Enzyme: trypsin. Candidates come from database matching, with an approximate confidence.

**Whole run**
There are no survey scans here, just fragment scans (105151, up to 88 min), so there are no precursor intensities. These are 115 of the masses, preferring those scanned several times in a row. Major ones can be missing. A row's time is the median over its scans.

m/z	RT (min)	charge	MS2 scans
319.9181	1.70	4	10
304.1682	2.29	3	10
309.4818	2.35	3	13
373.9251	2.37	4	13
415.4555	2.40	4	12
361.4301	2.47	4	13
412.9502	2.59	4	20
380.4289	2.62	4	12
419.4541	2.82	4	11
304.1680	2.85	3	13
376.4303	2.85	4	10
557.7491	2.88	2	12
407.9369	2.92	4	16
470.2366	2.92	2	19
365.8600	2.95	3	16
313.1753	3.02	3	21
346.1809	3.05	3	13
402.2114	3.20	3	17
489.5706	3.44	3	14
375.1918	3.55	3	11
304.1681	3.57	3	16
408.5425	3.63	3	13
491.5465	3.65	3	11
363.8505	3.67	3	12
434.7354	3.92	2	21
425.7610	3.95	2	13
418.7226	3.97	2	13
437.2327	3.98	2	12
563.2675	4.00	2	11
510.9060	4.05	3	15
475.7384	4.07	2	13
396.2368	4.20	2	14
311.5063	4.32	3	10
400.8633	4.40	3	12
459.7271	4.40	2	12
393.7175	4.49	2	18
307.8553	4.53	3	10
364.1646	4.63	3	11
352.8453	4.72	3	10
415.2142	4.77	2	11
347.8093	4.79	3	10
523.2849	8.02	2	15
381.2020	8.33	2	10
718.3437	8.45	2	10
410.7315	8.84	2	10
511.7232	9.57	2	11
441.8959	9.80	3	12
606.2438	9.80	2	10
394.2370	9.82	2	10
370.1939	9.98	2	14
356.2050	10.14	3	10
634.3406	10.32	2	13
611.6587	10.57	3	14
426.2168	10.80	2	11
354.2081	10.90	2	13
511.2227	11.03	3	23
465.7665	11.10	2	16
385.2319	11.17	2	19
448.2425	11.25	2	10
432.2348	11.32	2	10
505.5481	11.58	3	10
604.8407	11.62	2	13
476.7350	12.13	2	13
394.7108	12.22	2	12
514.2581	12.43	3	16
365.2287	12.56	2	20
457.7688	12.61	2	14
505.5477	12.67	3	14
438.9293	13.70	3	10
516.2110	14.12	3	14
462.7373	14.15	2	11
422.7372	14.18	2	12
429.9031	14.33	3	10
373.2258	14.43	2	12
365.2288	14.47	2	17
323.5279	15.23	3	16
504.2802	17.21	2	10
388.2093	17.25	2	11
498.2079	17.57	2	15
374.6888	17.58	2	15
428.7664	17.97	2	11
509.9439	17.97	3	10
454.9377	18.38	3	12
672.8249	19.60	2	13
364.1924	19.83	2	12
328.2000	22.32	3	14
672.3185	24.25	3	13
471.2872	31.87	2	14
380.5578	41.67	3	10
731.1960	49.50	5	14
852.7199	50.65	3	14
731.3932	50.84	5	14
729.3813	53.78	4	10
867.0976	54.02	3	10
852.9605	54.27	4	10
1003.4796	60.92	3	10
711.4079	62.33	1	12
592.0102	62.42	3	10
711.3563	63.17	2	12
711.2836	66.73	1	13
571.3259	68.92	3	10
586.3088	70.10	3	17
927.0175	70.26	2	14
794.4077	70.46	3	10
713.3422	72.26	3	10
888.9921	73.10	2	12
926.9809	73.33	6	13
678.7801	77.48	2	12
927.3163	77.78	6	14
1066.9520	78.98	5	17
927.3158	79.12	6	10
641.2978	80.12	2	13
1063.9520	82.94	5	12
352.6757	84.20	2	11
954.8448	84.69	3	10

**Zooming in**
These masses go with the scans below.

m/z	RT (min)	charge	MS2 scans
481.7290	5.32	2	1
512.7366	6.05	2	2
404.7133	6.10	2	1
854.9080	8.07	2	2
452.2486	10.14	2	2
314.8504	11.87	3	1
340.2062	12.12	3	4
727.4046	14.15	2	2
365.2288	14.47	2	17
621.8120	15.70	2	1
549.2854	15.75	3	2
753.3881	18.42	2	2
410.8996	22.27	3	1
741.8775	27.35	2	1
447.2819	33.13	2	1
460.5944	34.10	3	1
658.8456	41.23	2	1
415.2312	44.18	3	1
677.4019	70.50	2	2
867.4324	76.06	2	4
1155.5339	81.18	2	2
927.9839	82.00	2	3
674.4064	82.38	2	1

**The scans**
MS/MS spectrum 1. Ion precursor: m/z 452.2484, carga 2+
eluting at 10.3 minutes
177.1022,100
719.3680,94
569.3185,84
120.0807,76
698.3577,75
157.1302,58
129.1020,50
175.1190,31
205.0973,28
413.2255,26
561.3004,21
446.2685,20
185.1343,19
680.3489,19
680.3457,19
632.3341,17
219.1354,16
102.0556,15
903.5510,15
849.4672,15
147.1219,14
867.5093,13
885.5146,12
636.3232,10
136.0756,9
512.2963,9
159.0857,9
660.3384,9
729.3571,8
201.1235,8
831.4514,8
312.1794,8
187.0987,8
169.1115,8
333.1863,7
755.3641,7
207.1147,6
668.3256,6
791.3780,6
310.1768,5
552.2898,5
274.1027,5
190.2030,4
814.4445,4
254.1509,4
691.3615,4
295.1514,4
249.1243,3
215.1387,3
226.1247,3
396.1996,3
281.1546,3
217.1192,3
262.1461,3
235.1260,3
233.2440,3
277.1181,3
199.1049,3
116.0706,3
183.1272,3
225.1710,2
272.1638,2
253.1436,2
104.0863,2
Top candidate: ALSADLASR (99%)
Assigned peaks: y1 175.1190; b3-H2O 254.1509; y2 262.1461; b3 272.1638; y5++ 281.1546; y3 333.1863; y4 446.2685; y5 561.3004; y6 632.3341; y7 719.3680; y8-H2O 814.4445

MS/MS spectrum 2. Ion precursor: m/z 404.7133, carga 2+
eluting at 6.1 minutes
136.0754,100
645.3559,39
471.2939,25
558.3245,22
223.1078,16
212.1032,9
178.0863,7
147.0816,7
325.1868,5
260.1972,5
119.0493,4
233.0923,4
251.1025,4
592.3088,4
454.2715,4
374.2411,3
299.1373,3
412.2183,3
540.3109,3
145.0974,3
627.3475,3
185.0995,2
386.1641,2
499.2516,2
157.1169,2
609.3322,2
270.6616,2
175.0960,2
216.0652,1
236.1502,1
Top candidate: YSSPNLK (99%)
Assigned peaks: Imm-Y 136.0754; internal-PN 212.1032; a2 223.1078; b2-H2O 233.0923; y4++ 236.1502; b2 251.1025; y2 260.1972; y5-H2O++ 270.6616; internal-SPN 299.1373; internal-PNL 325.1868; y3 374.2411; internal-SPNL 412.2183; y4-NH3 454.2715; y4 471.2939; y5-H2O 540.3109; y5 558.3245; y6-H2O 627.3475; y6 645.3559

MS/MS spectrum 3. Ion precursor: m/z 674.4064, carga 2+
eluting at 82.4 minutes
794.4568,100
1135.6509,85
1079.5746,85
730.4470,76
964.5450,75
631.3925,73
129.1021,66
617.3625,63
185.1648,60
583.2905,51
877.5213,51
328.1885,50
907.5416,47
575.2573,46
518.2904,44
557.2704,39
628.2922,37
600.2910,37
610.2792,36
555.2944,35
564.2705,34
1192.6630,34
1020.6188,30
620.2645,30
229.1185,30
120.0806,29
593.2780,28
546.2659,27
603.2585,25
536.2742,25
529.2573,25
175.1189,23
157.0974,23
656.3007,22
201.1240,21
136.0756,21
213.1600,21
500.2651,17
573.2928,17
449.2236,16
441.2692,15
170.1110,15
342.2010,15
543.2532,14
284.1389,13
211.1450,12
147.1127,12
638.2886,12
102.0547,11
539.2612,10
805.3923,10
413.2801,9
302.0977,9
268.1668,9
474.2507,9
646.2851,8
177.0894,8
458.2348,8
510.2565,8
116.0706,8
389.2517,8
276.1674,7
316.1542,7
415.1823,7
Top candidate: IVDLLYPLFVR (99%)
Assigned peaks: Imm-F 120.0806; Imm-Y 136.0756; y1 175.1189; a2 185.1648; b2 213.1600; b3 328.1885; internal-DLL 342.2010; b4 441.2692; y5 631.3925; y6 794.4568; y7 907.5416; y8 1020.6188; y9 1135.6509
Likely also present: GVLDSFLVEITR, charge 2, m/z 674.88; its peaks: b2 157.0974; y2 276.1674; y3 389.2517; y4 518.2904; y5 617.3625; y6 730.4470; y8 964.5450; y9 1079.5746; y10 1192.6630

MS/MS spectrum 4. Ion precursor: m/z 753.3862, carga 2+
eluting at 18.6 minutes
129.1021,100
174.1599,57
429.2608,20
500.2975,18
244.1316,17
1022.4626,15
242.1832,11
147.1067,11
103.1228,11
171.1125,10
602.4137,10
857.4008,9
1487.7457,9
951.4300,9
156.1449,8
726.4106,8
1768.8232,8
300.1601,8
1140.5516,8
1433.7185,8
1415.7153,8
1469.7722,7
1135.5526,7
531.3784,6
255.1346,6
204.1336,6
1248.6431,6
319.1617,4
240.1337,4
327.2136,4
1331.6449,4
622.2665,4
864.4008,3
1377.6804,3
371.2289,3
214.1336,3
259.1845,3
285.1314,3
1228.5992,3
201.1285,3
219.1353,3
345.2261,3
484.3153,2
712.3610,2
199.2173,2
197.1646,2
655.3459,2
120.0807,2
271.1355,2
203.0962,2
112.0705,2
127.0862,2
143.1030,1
Top candidate: KELIASIESTDN(deam)GK (90%)
Assigned peaks: y1-H2O 129.1021; y2 204.1336; b2-H2O 240.1337; y3 319.1617; b3 371.2289; b4 484.3153; y6 622.2665; y8 864.4008; y9 951.4300; y10 1022.4626; y11 1135.5526; y12 1248.6431; y13 1377.6804

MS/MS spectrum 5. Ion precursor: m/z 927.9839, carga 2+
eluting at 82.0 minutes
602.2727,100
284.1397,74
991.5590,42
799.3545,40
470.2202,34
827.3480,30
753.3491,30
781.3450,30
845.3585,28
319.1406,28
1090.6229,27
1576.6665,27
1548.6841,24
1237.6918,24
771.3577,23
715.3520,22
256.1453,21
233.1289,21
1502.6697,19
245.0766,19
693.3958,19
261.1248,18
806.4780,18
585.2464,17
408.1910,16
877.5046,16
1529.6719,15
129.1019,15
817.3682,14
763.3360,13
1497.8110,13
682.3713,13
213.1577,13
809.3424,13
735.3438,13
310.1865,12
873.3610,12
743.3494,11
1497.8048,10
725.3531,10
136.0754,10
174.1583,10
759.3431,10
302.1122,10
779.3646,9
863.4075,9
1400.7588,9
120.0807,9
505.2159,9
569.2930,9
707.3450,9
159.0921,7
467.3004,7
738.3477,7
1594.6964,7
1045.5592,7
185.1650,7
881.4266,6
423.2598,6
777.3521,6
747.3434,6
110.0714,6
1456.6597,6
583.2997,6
Top candidate: EDLPYFVNALGNVLYK (99%)
Assigned peaks: Imm-F 120.0807; y1-H2O 129.1019; Imm-Y 136.0754; b2 245.0766; y3 423.2598; y6 693.3958; y7 806.4780; y9 991.5590; y10 1090.6229; y11 1237.6918; y12 1400.7588; y13 1497.8110

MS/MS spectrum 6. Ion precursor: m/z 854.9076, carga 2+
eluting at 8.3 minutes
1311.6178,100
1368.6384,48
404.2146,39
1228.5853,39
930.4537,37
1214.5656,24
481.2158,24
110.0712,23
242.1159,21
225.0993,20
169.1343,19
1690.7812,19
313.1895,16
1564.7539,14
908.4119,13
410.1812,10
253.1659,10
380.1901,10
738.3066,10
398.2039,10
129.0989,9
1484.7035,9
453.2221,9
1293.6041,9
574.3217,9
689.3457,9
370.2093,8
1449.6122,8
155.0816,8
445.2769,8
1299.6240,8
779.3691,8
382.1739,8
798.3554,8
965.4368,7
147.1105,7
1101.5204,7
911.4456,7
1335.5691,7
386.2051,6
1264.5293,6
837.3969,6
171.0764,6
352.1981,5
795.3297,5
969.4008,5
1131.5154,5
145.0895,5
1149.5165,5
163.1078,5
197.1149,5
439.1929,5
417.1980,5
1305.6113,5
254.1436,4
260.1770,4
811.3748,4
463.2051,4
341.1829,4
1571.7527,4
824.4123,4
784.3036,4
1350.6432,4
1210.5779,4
Top candidate: SFFKN(-nh3)LENGDENAIK (10%) / SFFKNLEN(-nh3)GDENAIK (10%)
Positional isomers that this scan does not fully resolve.
Assigned peaks for the first candidate: y1 147.1105; b3 382.1739; y4 445.2769; y5 574.3217; y6 689.3457; b11 1264.5293; b13 1449.6122

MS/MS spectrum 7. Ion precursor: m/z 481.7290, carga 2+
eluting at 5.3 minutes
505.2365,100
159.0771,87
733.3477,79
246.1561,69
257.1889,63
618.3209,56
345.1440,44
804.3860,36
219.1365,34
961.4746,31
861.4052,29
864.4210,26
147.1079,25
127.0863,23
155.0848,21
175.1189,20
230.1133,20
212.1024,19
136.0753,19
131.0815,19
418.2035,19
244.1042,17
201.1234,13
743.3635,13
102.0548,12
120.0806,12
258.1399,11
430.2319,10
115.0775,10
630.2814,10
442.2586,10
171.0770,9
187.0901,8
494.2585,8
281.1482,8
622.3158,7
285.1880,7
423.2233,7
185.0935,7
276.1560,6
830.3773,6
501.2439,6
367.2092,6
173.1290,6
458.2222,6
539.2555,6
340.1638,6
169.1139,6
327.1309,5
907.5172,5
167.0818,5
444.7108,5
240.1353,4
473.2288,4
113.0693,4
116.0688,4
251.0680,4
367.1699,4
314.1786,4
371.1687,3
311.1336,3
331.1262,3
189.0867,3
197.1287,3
Top candidate: TGADISGDAR (99%)
Assigned peaks: a2 131.0815; b2 159.0771; internal-IS-CO 173.1290; y1 175.1189; internal-IS 201.1234; b3-H2O 212.1024; b3 230.1133; y2 246.1561; b4-H2O 327.1309; internal-SGDA 331.1262; b4 345.1440; y4 418.2035; a5 430.2319; b5 458.2222; y5 505.2365; y6 618.3209; y7 733.3477; y8 804.3860; y9 861.4052

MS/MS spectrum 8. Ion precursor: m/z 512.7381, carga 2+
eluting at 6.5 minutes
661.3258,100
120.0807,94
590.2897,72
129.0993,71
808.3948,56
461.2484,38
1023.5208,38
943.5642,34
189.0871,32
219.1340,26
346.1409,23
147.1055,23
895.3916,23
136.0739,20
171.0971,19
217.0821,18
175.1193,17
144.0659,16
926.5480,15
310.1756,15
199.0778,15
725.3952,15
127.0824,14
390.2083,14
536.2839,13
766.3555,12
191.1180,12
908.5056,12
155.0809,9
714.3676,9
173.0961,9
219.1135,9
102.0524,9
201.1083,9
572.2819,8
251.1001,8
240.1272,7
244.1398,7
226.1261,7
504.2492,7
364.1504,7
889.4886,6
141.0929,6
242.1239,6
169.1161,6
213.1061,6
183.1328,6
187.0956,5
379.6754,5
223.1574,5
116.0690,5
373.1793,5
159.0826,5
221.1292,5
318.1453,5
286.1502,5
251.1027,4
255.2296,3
Top candidate: DTFAEASQR (99%)
Assigned peaks: Imm-F 120.0807; y1 175.1193; a2 189.0871; internal-FA-CO 191.1180; b2 217.0821; internal-FA 219.1135; y2-NH3 286.1502; b3-H2O 346.1409; b3 364.1504; y3-NH3 373.1793; y3 390.2083; y4 461.2484; y5-H2O 572.2819; y5 590.2897; y6 661.3258; y7 808.3948

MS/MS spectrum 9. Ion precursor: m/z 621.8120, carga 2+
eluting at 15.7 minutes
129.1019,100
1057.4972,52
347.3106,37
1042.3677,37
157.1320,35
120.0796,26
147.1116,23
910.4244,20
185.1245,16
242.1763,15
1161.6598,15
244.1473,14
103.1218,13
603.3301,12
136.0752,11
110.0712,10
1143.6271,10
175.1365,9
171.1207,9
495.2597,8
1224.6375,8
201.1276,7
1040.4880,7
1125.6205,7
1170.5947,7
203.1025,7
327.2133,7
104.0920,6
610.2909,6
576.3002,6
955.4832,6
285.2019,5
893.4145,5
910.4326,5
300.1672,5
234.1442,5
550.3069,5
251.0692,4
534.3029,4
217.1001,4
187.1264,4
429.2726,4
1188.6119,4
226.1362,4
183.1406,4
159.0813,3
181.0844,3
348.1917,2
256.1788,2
Top candidate: AIFGDKDFNSK at M+1 (99%)
Assigned peaks: Imm-F 120.0796; y1-H2O 129.1019; y1 147.1116; a2 157.1320; y2 234.1442; y3 348.1917; y4 495.2597; y5 610.2909; y8-NH3 893.4145; y8 910.4244; y9-NH3 1040.4880; y9 1057.4972; y10 1170.5947

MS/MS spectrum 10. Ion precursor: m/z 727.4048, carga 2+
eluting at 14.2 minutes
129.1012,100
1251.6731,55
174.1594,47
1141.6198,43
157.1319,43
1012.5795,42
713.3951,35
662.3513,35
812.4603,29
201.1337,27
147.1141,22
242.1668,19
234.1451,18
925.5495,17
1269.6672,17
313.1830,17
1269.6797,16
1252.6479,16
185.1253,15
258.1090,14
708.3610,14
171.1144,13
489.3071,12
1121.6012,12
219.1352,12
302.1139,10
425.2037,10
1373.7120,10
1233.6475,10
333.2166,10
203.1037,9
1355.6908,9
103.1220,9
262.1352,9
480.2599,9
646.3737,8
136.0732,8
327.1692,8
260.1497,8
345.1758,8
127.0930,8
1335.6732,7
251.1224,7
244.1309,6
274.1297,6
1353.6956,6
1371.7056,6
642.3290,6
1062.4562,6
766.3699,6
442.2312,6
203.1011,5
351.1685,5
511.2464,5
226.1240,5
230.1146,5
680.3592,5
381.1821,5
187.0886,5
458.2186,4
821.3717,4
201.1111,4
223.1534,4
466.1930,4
Top candidate: AIQESLVSHGVVSK (99%)
Assigned peaks: y1-H2O 129.1012; y1 147.1141; a2 157.1319; b2 185.1253; internal-QE-CO 230.1146; y2 234.1451; internal-QE 258.1090; b3 313.1830; y3 333.2166; b4-NH3 425.2037; b4 442.2312; y5 489.3071; b5-H2O 511.2464; y7 713.3951; y8 812.4603; y9 925.5495; y10 1012.5795; b11 1121.6012; y11 1141.6198; y12-H2O 1251.6731; y12-NH3 1252.6479; y12 1269.6797

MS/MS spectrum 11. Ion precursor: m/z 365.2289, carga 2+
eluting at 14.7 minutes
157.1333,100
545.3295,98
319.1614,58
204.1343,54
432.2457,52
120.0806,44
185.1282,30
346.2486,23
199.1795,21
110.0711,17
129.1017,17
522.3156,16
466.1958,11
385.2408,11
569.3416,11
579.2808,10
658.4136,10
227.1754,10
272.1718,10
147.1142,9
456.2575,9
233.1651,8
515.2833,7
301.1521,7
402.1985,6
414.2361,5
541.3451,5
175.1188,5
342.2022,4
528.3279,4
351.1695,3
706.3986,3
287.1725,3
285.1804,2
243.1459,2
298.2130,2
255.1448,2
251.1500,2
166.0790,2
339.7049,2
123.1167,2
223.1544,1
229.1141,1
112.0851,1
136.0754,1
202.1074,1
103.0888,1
Top candidate: ALIIDGK (99%)
Assigned peaks: y1-H2O 129.1017; y1 147.1142; a2 157.1333; b2 185.1282; internal-LI-CO 199.1795; y2 204.1343; internal-LI 227.1754; b3 298.2130; y3-H2O 301.1521; y3 319.1614; internal-IID 342.2022; y4-H2O 414.2361; y4 432.2457; y5 545.3295; y6 658.4136

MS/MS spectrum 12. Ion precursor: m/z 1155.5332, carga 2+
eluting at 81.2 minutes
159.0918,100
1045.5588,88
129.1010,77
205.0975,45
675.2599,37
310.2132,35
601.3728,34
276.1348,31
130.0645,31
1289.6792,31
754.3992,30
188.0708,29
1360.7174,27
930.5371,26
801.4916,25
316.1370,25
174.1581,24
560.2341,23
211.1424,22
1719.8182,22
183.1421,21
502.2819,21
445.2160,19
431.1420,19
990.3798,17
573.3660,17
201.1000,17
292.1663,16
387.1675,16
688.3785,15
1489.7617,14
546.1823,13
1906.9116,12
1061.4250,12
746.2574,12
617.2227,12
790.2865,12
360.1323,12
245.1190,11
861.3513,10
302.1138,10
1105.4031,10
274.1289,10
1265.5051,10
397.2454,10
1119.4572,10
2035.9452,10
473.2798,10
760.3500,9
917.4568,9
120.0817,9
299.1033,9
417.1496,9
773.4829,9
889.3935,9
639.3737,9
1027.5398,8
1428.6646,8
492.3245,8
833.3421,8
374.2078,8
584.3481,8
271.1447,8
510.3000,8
Top candidate: KYPIVSIEDPFAEDDWEAW (99%)
Assigned peaks: Imm-F 120.0817; Imm-W 159.0918; y1 205.0975; y2 276.1348; b2 292.1663; internal-PIV 310.2132; internal-YPI 374.2078; y3-H2O 387.1675; internal-PIVS 397.2454; internal-AEDD 431.1420; internal-YPIV 473.2798; internal-EDDW 546.1823; internal-PFAED 560.2341; b5-NH3 584.3481; b5 601.3728; internal-PIVSIE 639.3737; internal-PFAEDD 675.2599; b7 801.4916; b8 930.5371; b9-H2O 1027.5398; b9 1045.5588; y10 1265.5051; b11 1289.6792; b12 1360.7174; b13 1489.7617; b15 1719.8182

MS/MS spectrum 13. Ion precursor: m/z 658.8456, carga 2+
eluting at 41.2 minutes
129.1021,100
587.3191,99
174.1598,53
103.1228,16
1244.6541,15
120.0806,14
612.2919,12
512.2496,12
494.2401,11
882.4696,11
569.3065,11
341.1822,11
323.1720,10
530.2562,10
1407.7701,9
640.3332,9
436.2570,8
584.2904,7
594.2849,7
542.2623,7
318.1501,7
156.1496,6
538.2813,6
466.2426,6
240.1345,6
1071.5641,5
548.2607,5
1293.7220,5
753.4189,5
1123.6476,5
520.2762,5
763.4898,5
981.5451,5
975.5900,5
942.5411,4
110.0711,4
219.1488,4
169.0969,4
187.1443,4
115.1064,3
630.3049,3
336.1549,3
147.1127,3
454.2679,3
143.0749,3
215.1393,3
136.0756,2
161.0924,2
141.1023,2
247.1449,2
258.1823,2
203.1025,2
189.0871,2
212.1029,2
Top candidate: STFVEALVDHAK (75%)
Assigned peaks: Imm-H 110.0711; Imm-F 120.0806; y1-H2O 129.1021; y1 147.1127; a2 161.0924; b2 189.0871; b3-H2O 318.1501; b3 336.1549; y5 569.3065; y7 753.4189; y8 882.4696; y9 981.5451

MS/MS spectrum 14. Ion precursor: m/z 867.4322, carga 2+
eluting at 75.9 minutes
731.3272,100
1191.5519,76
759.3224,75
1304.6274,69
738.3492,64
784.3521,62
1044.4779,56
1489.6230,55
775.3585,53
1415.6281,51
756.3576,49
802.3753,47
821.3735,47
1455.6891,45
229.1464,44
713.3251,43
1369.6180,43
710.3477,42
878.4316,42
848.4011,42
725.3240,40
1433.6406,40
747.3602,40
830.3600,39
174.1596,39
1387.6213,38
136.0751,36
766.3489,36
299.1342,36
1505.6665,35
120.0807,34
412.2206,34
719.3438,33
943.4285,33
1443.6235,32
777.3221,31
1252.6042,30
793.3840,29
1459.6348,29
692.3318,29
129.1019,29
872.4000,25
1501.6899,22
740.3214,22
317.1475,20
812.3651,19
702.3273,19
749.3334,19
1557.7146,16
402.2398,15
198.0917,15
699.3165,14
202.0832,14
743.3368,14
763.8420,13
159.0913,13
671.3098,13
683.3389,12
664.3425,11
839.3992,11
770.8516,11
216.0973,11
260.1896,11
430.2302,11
Top candidate: GSATILFTAFNDYWK (99%)
Assigned peaks: Imm-F 120.0807; y1-H2O 129.1019; Imm-Y 136.0751; Imm-W 159.0913; b3 216.0973; b4-H2O 299.1342; b4 317.1475; b5-H2O 412.2206; b5 430.2302; y5 725.3240; y6 872.4000; y7 943.4285; y8 1044.4779; y9 1191.5519; y10 1304.6274

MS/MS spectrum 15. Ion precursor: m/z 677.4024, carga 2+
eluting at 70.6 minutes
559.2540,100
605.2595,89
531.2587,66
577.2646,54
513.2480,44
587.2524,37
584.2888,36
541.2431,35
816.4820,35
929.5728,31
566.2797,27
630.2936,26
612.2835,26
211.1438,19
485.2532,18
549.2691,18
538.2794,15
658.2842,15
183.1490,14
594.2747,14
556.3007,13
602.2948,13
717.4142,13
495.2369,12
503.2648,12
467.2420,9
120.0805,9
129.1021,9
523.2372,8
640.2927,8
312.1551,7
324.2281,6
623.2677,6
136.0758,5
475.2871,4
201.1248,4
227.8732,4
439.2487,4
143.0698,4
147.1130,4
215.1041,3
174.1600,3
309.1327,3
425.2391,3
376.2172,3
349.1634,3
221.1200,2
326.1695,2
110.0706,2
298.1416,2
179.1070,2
Top candidate: VDPLIVELVTGAK (90%)
Assigned peaks: y1-H2O 129.1021; y1 147.1130; y2-NH3 201.1248; b2 215.1041; b3 312.1551; y4 376.2172; b4 425.2391; y5 475.2871; y7 717.4142; y8 816.4820; y9 929.5728

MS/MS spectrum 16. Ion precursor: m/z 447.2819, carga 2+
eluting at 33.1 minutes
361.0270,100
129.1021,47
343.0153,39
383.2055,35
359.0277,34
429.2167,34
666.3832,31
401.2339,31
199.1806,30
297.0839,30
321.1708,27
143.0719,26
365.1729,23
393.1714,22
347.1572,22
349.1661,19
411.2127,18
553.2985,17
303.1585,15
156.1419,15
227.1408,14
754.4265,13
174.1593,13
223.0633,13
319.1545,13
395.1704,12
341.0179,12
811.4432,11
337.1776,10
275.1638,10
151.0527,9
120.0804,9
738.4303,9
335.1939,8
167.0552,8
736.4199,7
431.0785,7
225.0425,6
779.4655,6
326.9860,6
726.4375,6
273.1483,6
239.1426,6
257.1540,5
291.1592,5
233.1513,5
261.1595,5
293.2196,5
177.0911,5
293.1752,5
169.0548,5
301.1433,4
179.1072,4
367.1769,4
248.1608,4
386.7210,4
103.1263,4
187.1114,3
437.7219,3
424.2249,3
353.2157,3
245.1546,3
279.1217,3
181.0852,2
Top candidate: IIIFASTK at M+1 (85%)
Assigned peaks: Imm-F 120.0804; y1-H2O 129.1021; a2 199.1806; y2 248.1608; y3 335.1939; y5 553.2985; y6 666.3832; y7 779.4655

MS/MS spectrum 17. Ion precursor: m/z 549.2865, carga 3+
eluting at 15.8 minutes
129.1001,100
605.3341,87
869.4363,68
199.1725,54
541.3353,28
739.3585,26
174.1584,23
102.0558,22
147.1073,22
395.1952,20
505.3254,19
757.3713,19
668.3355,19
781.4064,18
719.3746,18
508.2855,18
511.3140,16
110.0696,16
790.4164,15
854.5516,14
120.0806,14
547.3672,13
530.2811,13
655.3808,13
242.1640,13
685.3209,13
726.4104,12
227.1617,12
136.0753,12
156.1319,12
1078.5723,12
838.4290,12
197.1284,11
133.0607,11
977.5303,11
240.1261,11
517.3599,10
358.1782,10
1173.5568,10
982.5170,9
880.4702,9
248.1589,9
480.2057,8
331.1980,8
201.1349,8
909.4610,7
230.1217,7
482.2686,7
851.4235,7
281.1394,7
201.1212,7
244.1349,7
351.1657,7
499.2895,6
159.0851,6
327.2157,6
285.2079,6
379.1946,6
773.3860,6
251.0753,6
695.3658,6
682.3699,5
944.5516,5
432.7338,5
Top candidate: QKELEEVANPIM(ox)TK (99%)
Assigned peaks: Imm-E 102.0558; b2-H2O++ 120.0806; y2 248.1589; y3-CH4SO 331.1980; internal-PIM(ox) 358.1782; b6++ 379.1946; y3 395.1952; b4-NH3 482.2686; b4 499.2895; y4 508.2855; y5-CH4SO 541.3353; y5 605.3341; y6-CH4SO 655.3808; y6 719.3746; b6-H2O 739.3585; b6 757.3713; y7-NH3 773.3860; y7 790.4164; b7-H2O 838.4290; b8-H2O 909.4610

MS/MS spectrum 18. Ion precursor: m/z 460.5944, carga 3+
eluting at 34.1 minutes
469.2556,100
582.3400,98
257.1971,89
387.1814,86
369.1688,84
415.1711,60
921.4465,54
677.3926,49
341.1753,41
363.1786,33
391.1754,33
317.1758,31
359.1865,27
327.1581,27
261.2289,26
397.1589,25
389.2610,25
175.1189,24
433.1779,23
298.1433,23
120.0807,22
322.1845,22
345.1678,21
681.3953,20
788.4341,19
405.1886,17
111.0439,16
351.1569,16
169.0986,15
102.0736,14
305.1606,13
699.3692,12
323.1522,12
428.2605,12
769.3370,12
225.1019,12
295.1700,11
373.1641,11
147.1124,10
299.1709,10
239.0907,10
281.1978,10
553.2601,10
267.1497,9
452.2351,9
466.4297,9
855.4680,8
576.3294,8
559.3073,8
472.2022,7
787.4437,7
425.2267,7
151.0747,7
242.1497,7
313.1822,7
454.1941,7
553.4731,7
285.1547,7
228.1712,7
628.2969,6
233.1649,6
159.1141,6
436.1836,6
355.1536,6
Top candidate: VKPAESSVIFFR (99%)
Assigned peaks: Imm-F 120.0807; y1 175.1189; b2 228.1712; y2-NH3 305.1606; y2 322.1845; b7-H2O++ 341.1753; y3-NH3 452.2351; y3 469.2556; internal-PAESS 472.2022; y4 582.3400; y5 681.3953; b7 699.3692; y7 855.4680

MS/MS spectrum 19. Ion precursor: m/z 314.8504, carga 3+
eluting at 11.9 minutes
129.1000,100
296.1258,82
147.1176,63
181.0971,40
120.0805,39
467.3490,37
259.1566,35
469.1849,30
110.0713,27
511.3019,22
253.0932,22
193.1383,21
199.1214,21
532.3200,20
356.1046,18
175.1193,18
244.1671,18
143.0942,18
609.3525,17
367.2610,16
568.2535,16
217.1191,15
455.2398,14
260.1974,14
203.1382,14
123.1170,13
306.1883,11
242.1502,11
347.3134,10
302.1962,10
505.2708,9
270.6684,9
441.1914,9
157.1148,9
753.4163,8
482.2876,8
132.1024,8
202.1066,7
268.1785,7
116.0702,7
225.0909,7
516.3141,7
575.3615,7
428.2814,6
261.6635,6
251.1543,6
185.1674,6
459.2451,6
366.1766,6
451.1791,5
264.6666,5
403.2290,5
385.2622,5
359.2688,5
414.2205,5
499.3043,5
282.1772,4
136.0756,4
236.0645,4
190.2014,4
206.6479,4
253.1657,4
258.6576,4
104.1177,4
Top candidate: IDHCIVIK at M+2 (65%)
Assigned peaks: Imm-H 110.0713; y2 260.1974; y3 359.2688; b3 366.1766; y7++ 414.2205; a4 441.1914; b4-H2O 451.1791; b4 469.1849; y5 575.3615

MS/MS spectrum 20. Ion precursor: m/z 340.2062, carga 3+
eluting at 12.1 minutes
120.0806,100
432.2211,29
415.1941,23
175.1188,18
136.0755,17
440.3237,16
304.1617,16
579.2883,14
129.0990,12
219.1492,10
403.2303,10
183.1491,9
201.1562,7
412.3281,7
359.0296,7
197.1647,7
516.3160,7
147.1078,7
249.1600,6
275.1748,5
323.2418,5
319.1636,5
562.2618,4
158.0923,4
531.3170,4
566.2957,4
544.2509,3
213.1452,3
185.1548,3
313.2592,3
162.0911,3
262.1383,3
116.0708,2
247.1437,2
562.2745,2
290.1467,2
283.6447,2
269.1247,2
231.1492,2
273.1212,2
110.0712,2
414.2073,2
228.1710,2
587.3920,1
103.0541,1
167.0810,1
Top candidate: KVLVFQER (99%)
Assigned peaks: Imm-F 120.0806; y1-NH3 158.0923; y1 175.1188; internal-VF-CO 219.1492; b2 228.1710; internal-VF 247.1437; y4++ 290.1467; y2 304.1617; a3 313.2592; b3-H2O 323.2418; a4 412.3281; y3-H2O 414.2073; y3-NH3 415.1941; y3 432.2211; b4 440.3237; y4-NH3 562.2618; y4 579.2883; b5 587.3920

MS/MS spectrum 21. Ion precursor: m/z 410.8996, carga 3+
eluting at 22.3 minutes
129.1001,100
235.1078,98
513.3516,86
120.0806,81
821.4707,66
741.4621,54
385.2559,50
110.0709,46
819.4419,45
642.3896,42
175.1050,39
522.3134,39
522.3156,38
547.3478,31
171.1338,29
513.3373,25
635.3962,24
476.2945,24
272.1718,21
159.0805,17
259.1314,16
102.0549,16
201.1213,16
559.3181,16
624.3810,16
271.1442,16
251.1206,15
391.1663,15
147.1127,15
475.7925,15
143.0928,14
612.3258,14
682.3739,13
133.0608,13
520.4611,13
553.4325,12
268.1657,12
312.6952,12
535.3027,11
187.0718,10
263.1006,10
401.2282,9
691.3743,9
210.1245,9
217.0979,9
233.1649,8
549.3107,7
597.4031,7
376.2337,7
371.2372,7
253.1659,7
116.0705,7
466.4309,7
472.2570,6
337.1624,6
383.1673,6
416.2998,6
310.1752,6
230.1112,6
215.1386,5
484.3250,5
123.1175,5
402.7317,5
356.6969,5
Top candidate: DFQVVEPIRK (99%)
Assigned peaks: Imm-E 102.0549; Imm-F 120.0806; y1 147.1127; a2 235.1078; b2 263.1006; y5-H2O++ 312.6952; y6++ 371.2372; b3 391.1663; y3 416.2998; y8-H2O++ 475.7925; y4 513.3516; y5-H2O 624.3810; y5 642.3896; y6 741.4621

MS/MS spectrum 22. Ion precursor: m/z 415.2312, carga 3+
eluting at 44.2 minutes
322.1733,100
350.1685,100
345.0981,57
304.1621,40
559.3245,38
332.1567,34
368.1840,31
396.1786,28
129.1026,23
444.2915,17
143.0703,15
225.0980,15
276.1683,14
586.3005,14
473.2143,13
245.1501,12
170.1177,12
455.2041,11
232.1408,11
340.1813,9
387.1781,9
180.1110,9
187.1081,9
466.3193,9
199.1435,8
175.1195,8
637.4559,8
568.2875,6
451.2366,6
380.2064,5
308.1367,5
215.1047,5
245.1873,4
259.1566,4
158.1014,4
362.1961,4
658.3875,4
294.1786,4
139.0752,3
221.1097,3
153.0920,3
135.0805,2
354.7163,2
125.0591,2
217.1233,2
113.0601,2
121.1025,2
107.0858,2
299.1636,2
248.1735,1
Top candidate: SHTFLVDVLGR (99%)
Assigned peaks: y1 175.1195; b2 225.0980; y2 232.1408; b3-H2O 308.1367; y4 444.2915; b4-H2O 455.2041; b4 473.2143; y5 559.3245; b5-H2O 568.2875; b5 586.3005; y6 658.3875

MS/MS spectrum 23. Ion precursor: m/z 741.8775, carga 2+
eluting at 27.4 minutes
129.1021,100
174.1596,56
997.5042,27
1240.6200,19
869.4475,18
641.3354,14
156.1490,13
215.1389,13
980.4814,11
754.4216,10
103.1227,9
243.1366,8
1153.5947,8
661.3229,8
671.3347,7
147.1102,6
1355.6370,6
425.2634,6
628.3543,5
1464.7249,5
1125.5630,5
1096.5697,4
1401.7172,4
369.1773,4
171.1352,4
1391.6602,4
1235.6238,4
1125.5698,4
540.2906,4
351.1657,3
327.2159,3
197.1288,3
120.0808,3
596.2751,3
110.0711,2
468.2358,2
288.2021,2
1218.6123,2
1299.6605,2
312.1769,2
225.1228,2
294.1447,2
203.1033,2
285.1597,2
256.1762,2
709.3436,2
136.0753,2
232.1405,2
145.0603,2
Top candidate: ELSGVQDITDLHR (99%)
Assigned peaks: Imm-H 110.0711; a2 215.1389; b2-H2O 225.1228; b2 243.1366; y2 312.1769; b4-H2O 369.1773; y3 425.2634; y4 540.2906; y5 641.3354; y6 754.4216; y7 869.4475; y8-NH3 980.4814; y8 997.5042; y9 1096.5697; y10 1153.5947; y11 1240.6200

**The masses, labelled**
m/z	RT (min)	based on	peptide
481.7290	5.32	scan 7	TGADISGDAR
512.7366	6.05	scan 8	DTFAEASQR
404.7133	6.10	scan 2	YSSPNLK
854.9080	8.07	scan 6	SFFKN(-nh3)LENGDENAIK (only a guess)
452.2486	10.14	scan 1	ALSADLASR
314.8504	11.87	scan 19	IDHCIVIK at M+2 (uncertain)
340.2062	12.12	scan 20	KVLVFQER
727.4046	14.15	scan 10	AIQESLVSHGVVSK
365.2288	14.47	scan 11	ALIIDGK
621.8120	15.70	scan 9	AIFGDKDFNSK at M+1
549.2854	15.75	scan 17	QKELEEVANPIM(ox)TK
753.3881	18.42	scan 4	KELIASIESTDN(deam)GK
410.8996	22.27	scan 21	DFQVVEPIRK
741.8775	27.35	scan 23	ELSGVQDITDLHR
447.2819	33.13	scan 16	IIIFASTK at M+1
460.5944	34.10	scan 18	VKPAESSVIFFR
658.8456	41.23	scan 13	STFVEALVDHAK (uncertain)
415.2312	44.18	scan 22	SHTFLVDVLGR
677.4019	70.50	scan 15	VDPLIVELVTGAK
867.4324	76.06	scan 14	GSATILFTAFNDYWK
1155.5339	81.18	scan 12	KYPIVSIEDPFAEDDWEAW
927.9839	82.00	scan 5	EDLPYFVNALGNVLYK
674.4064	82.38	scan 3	IVDLLYPLFVR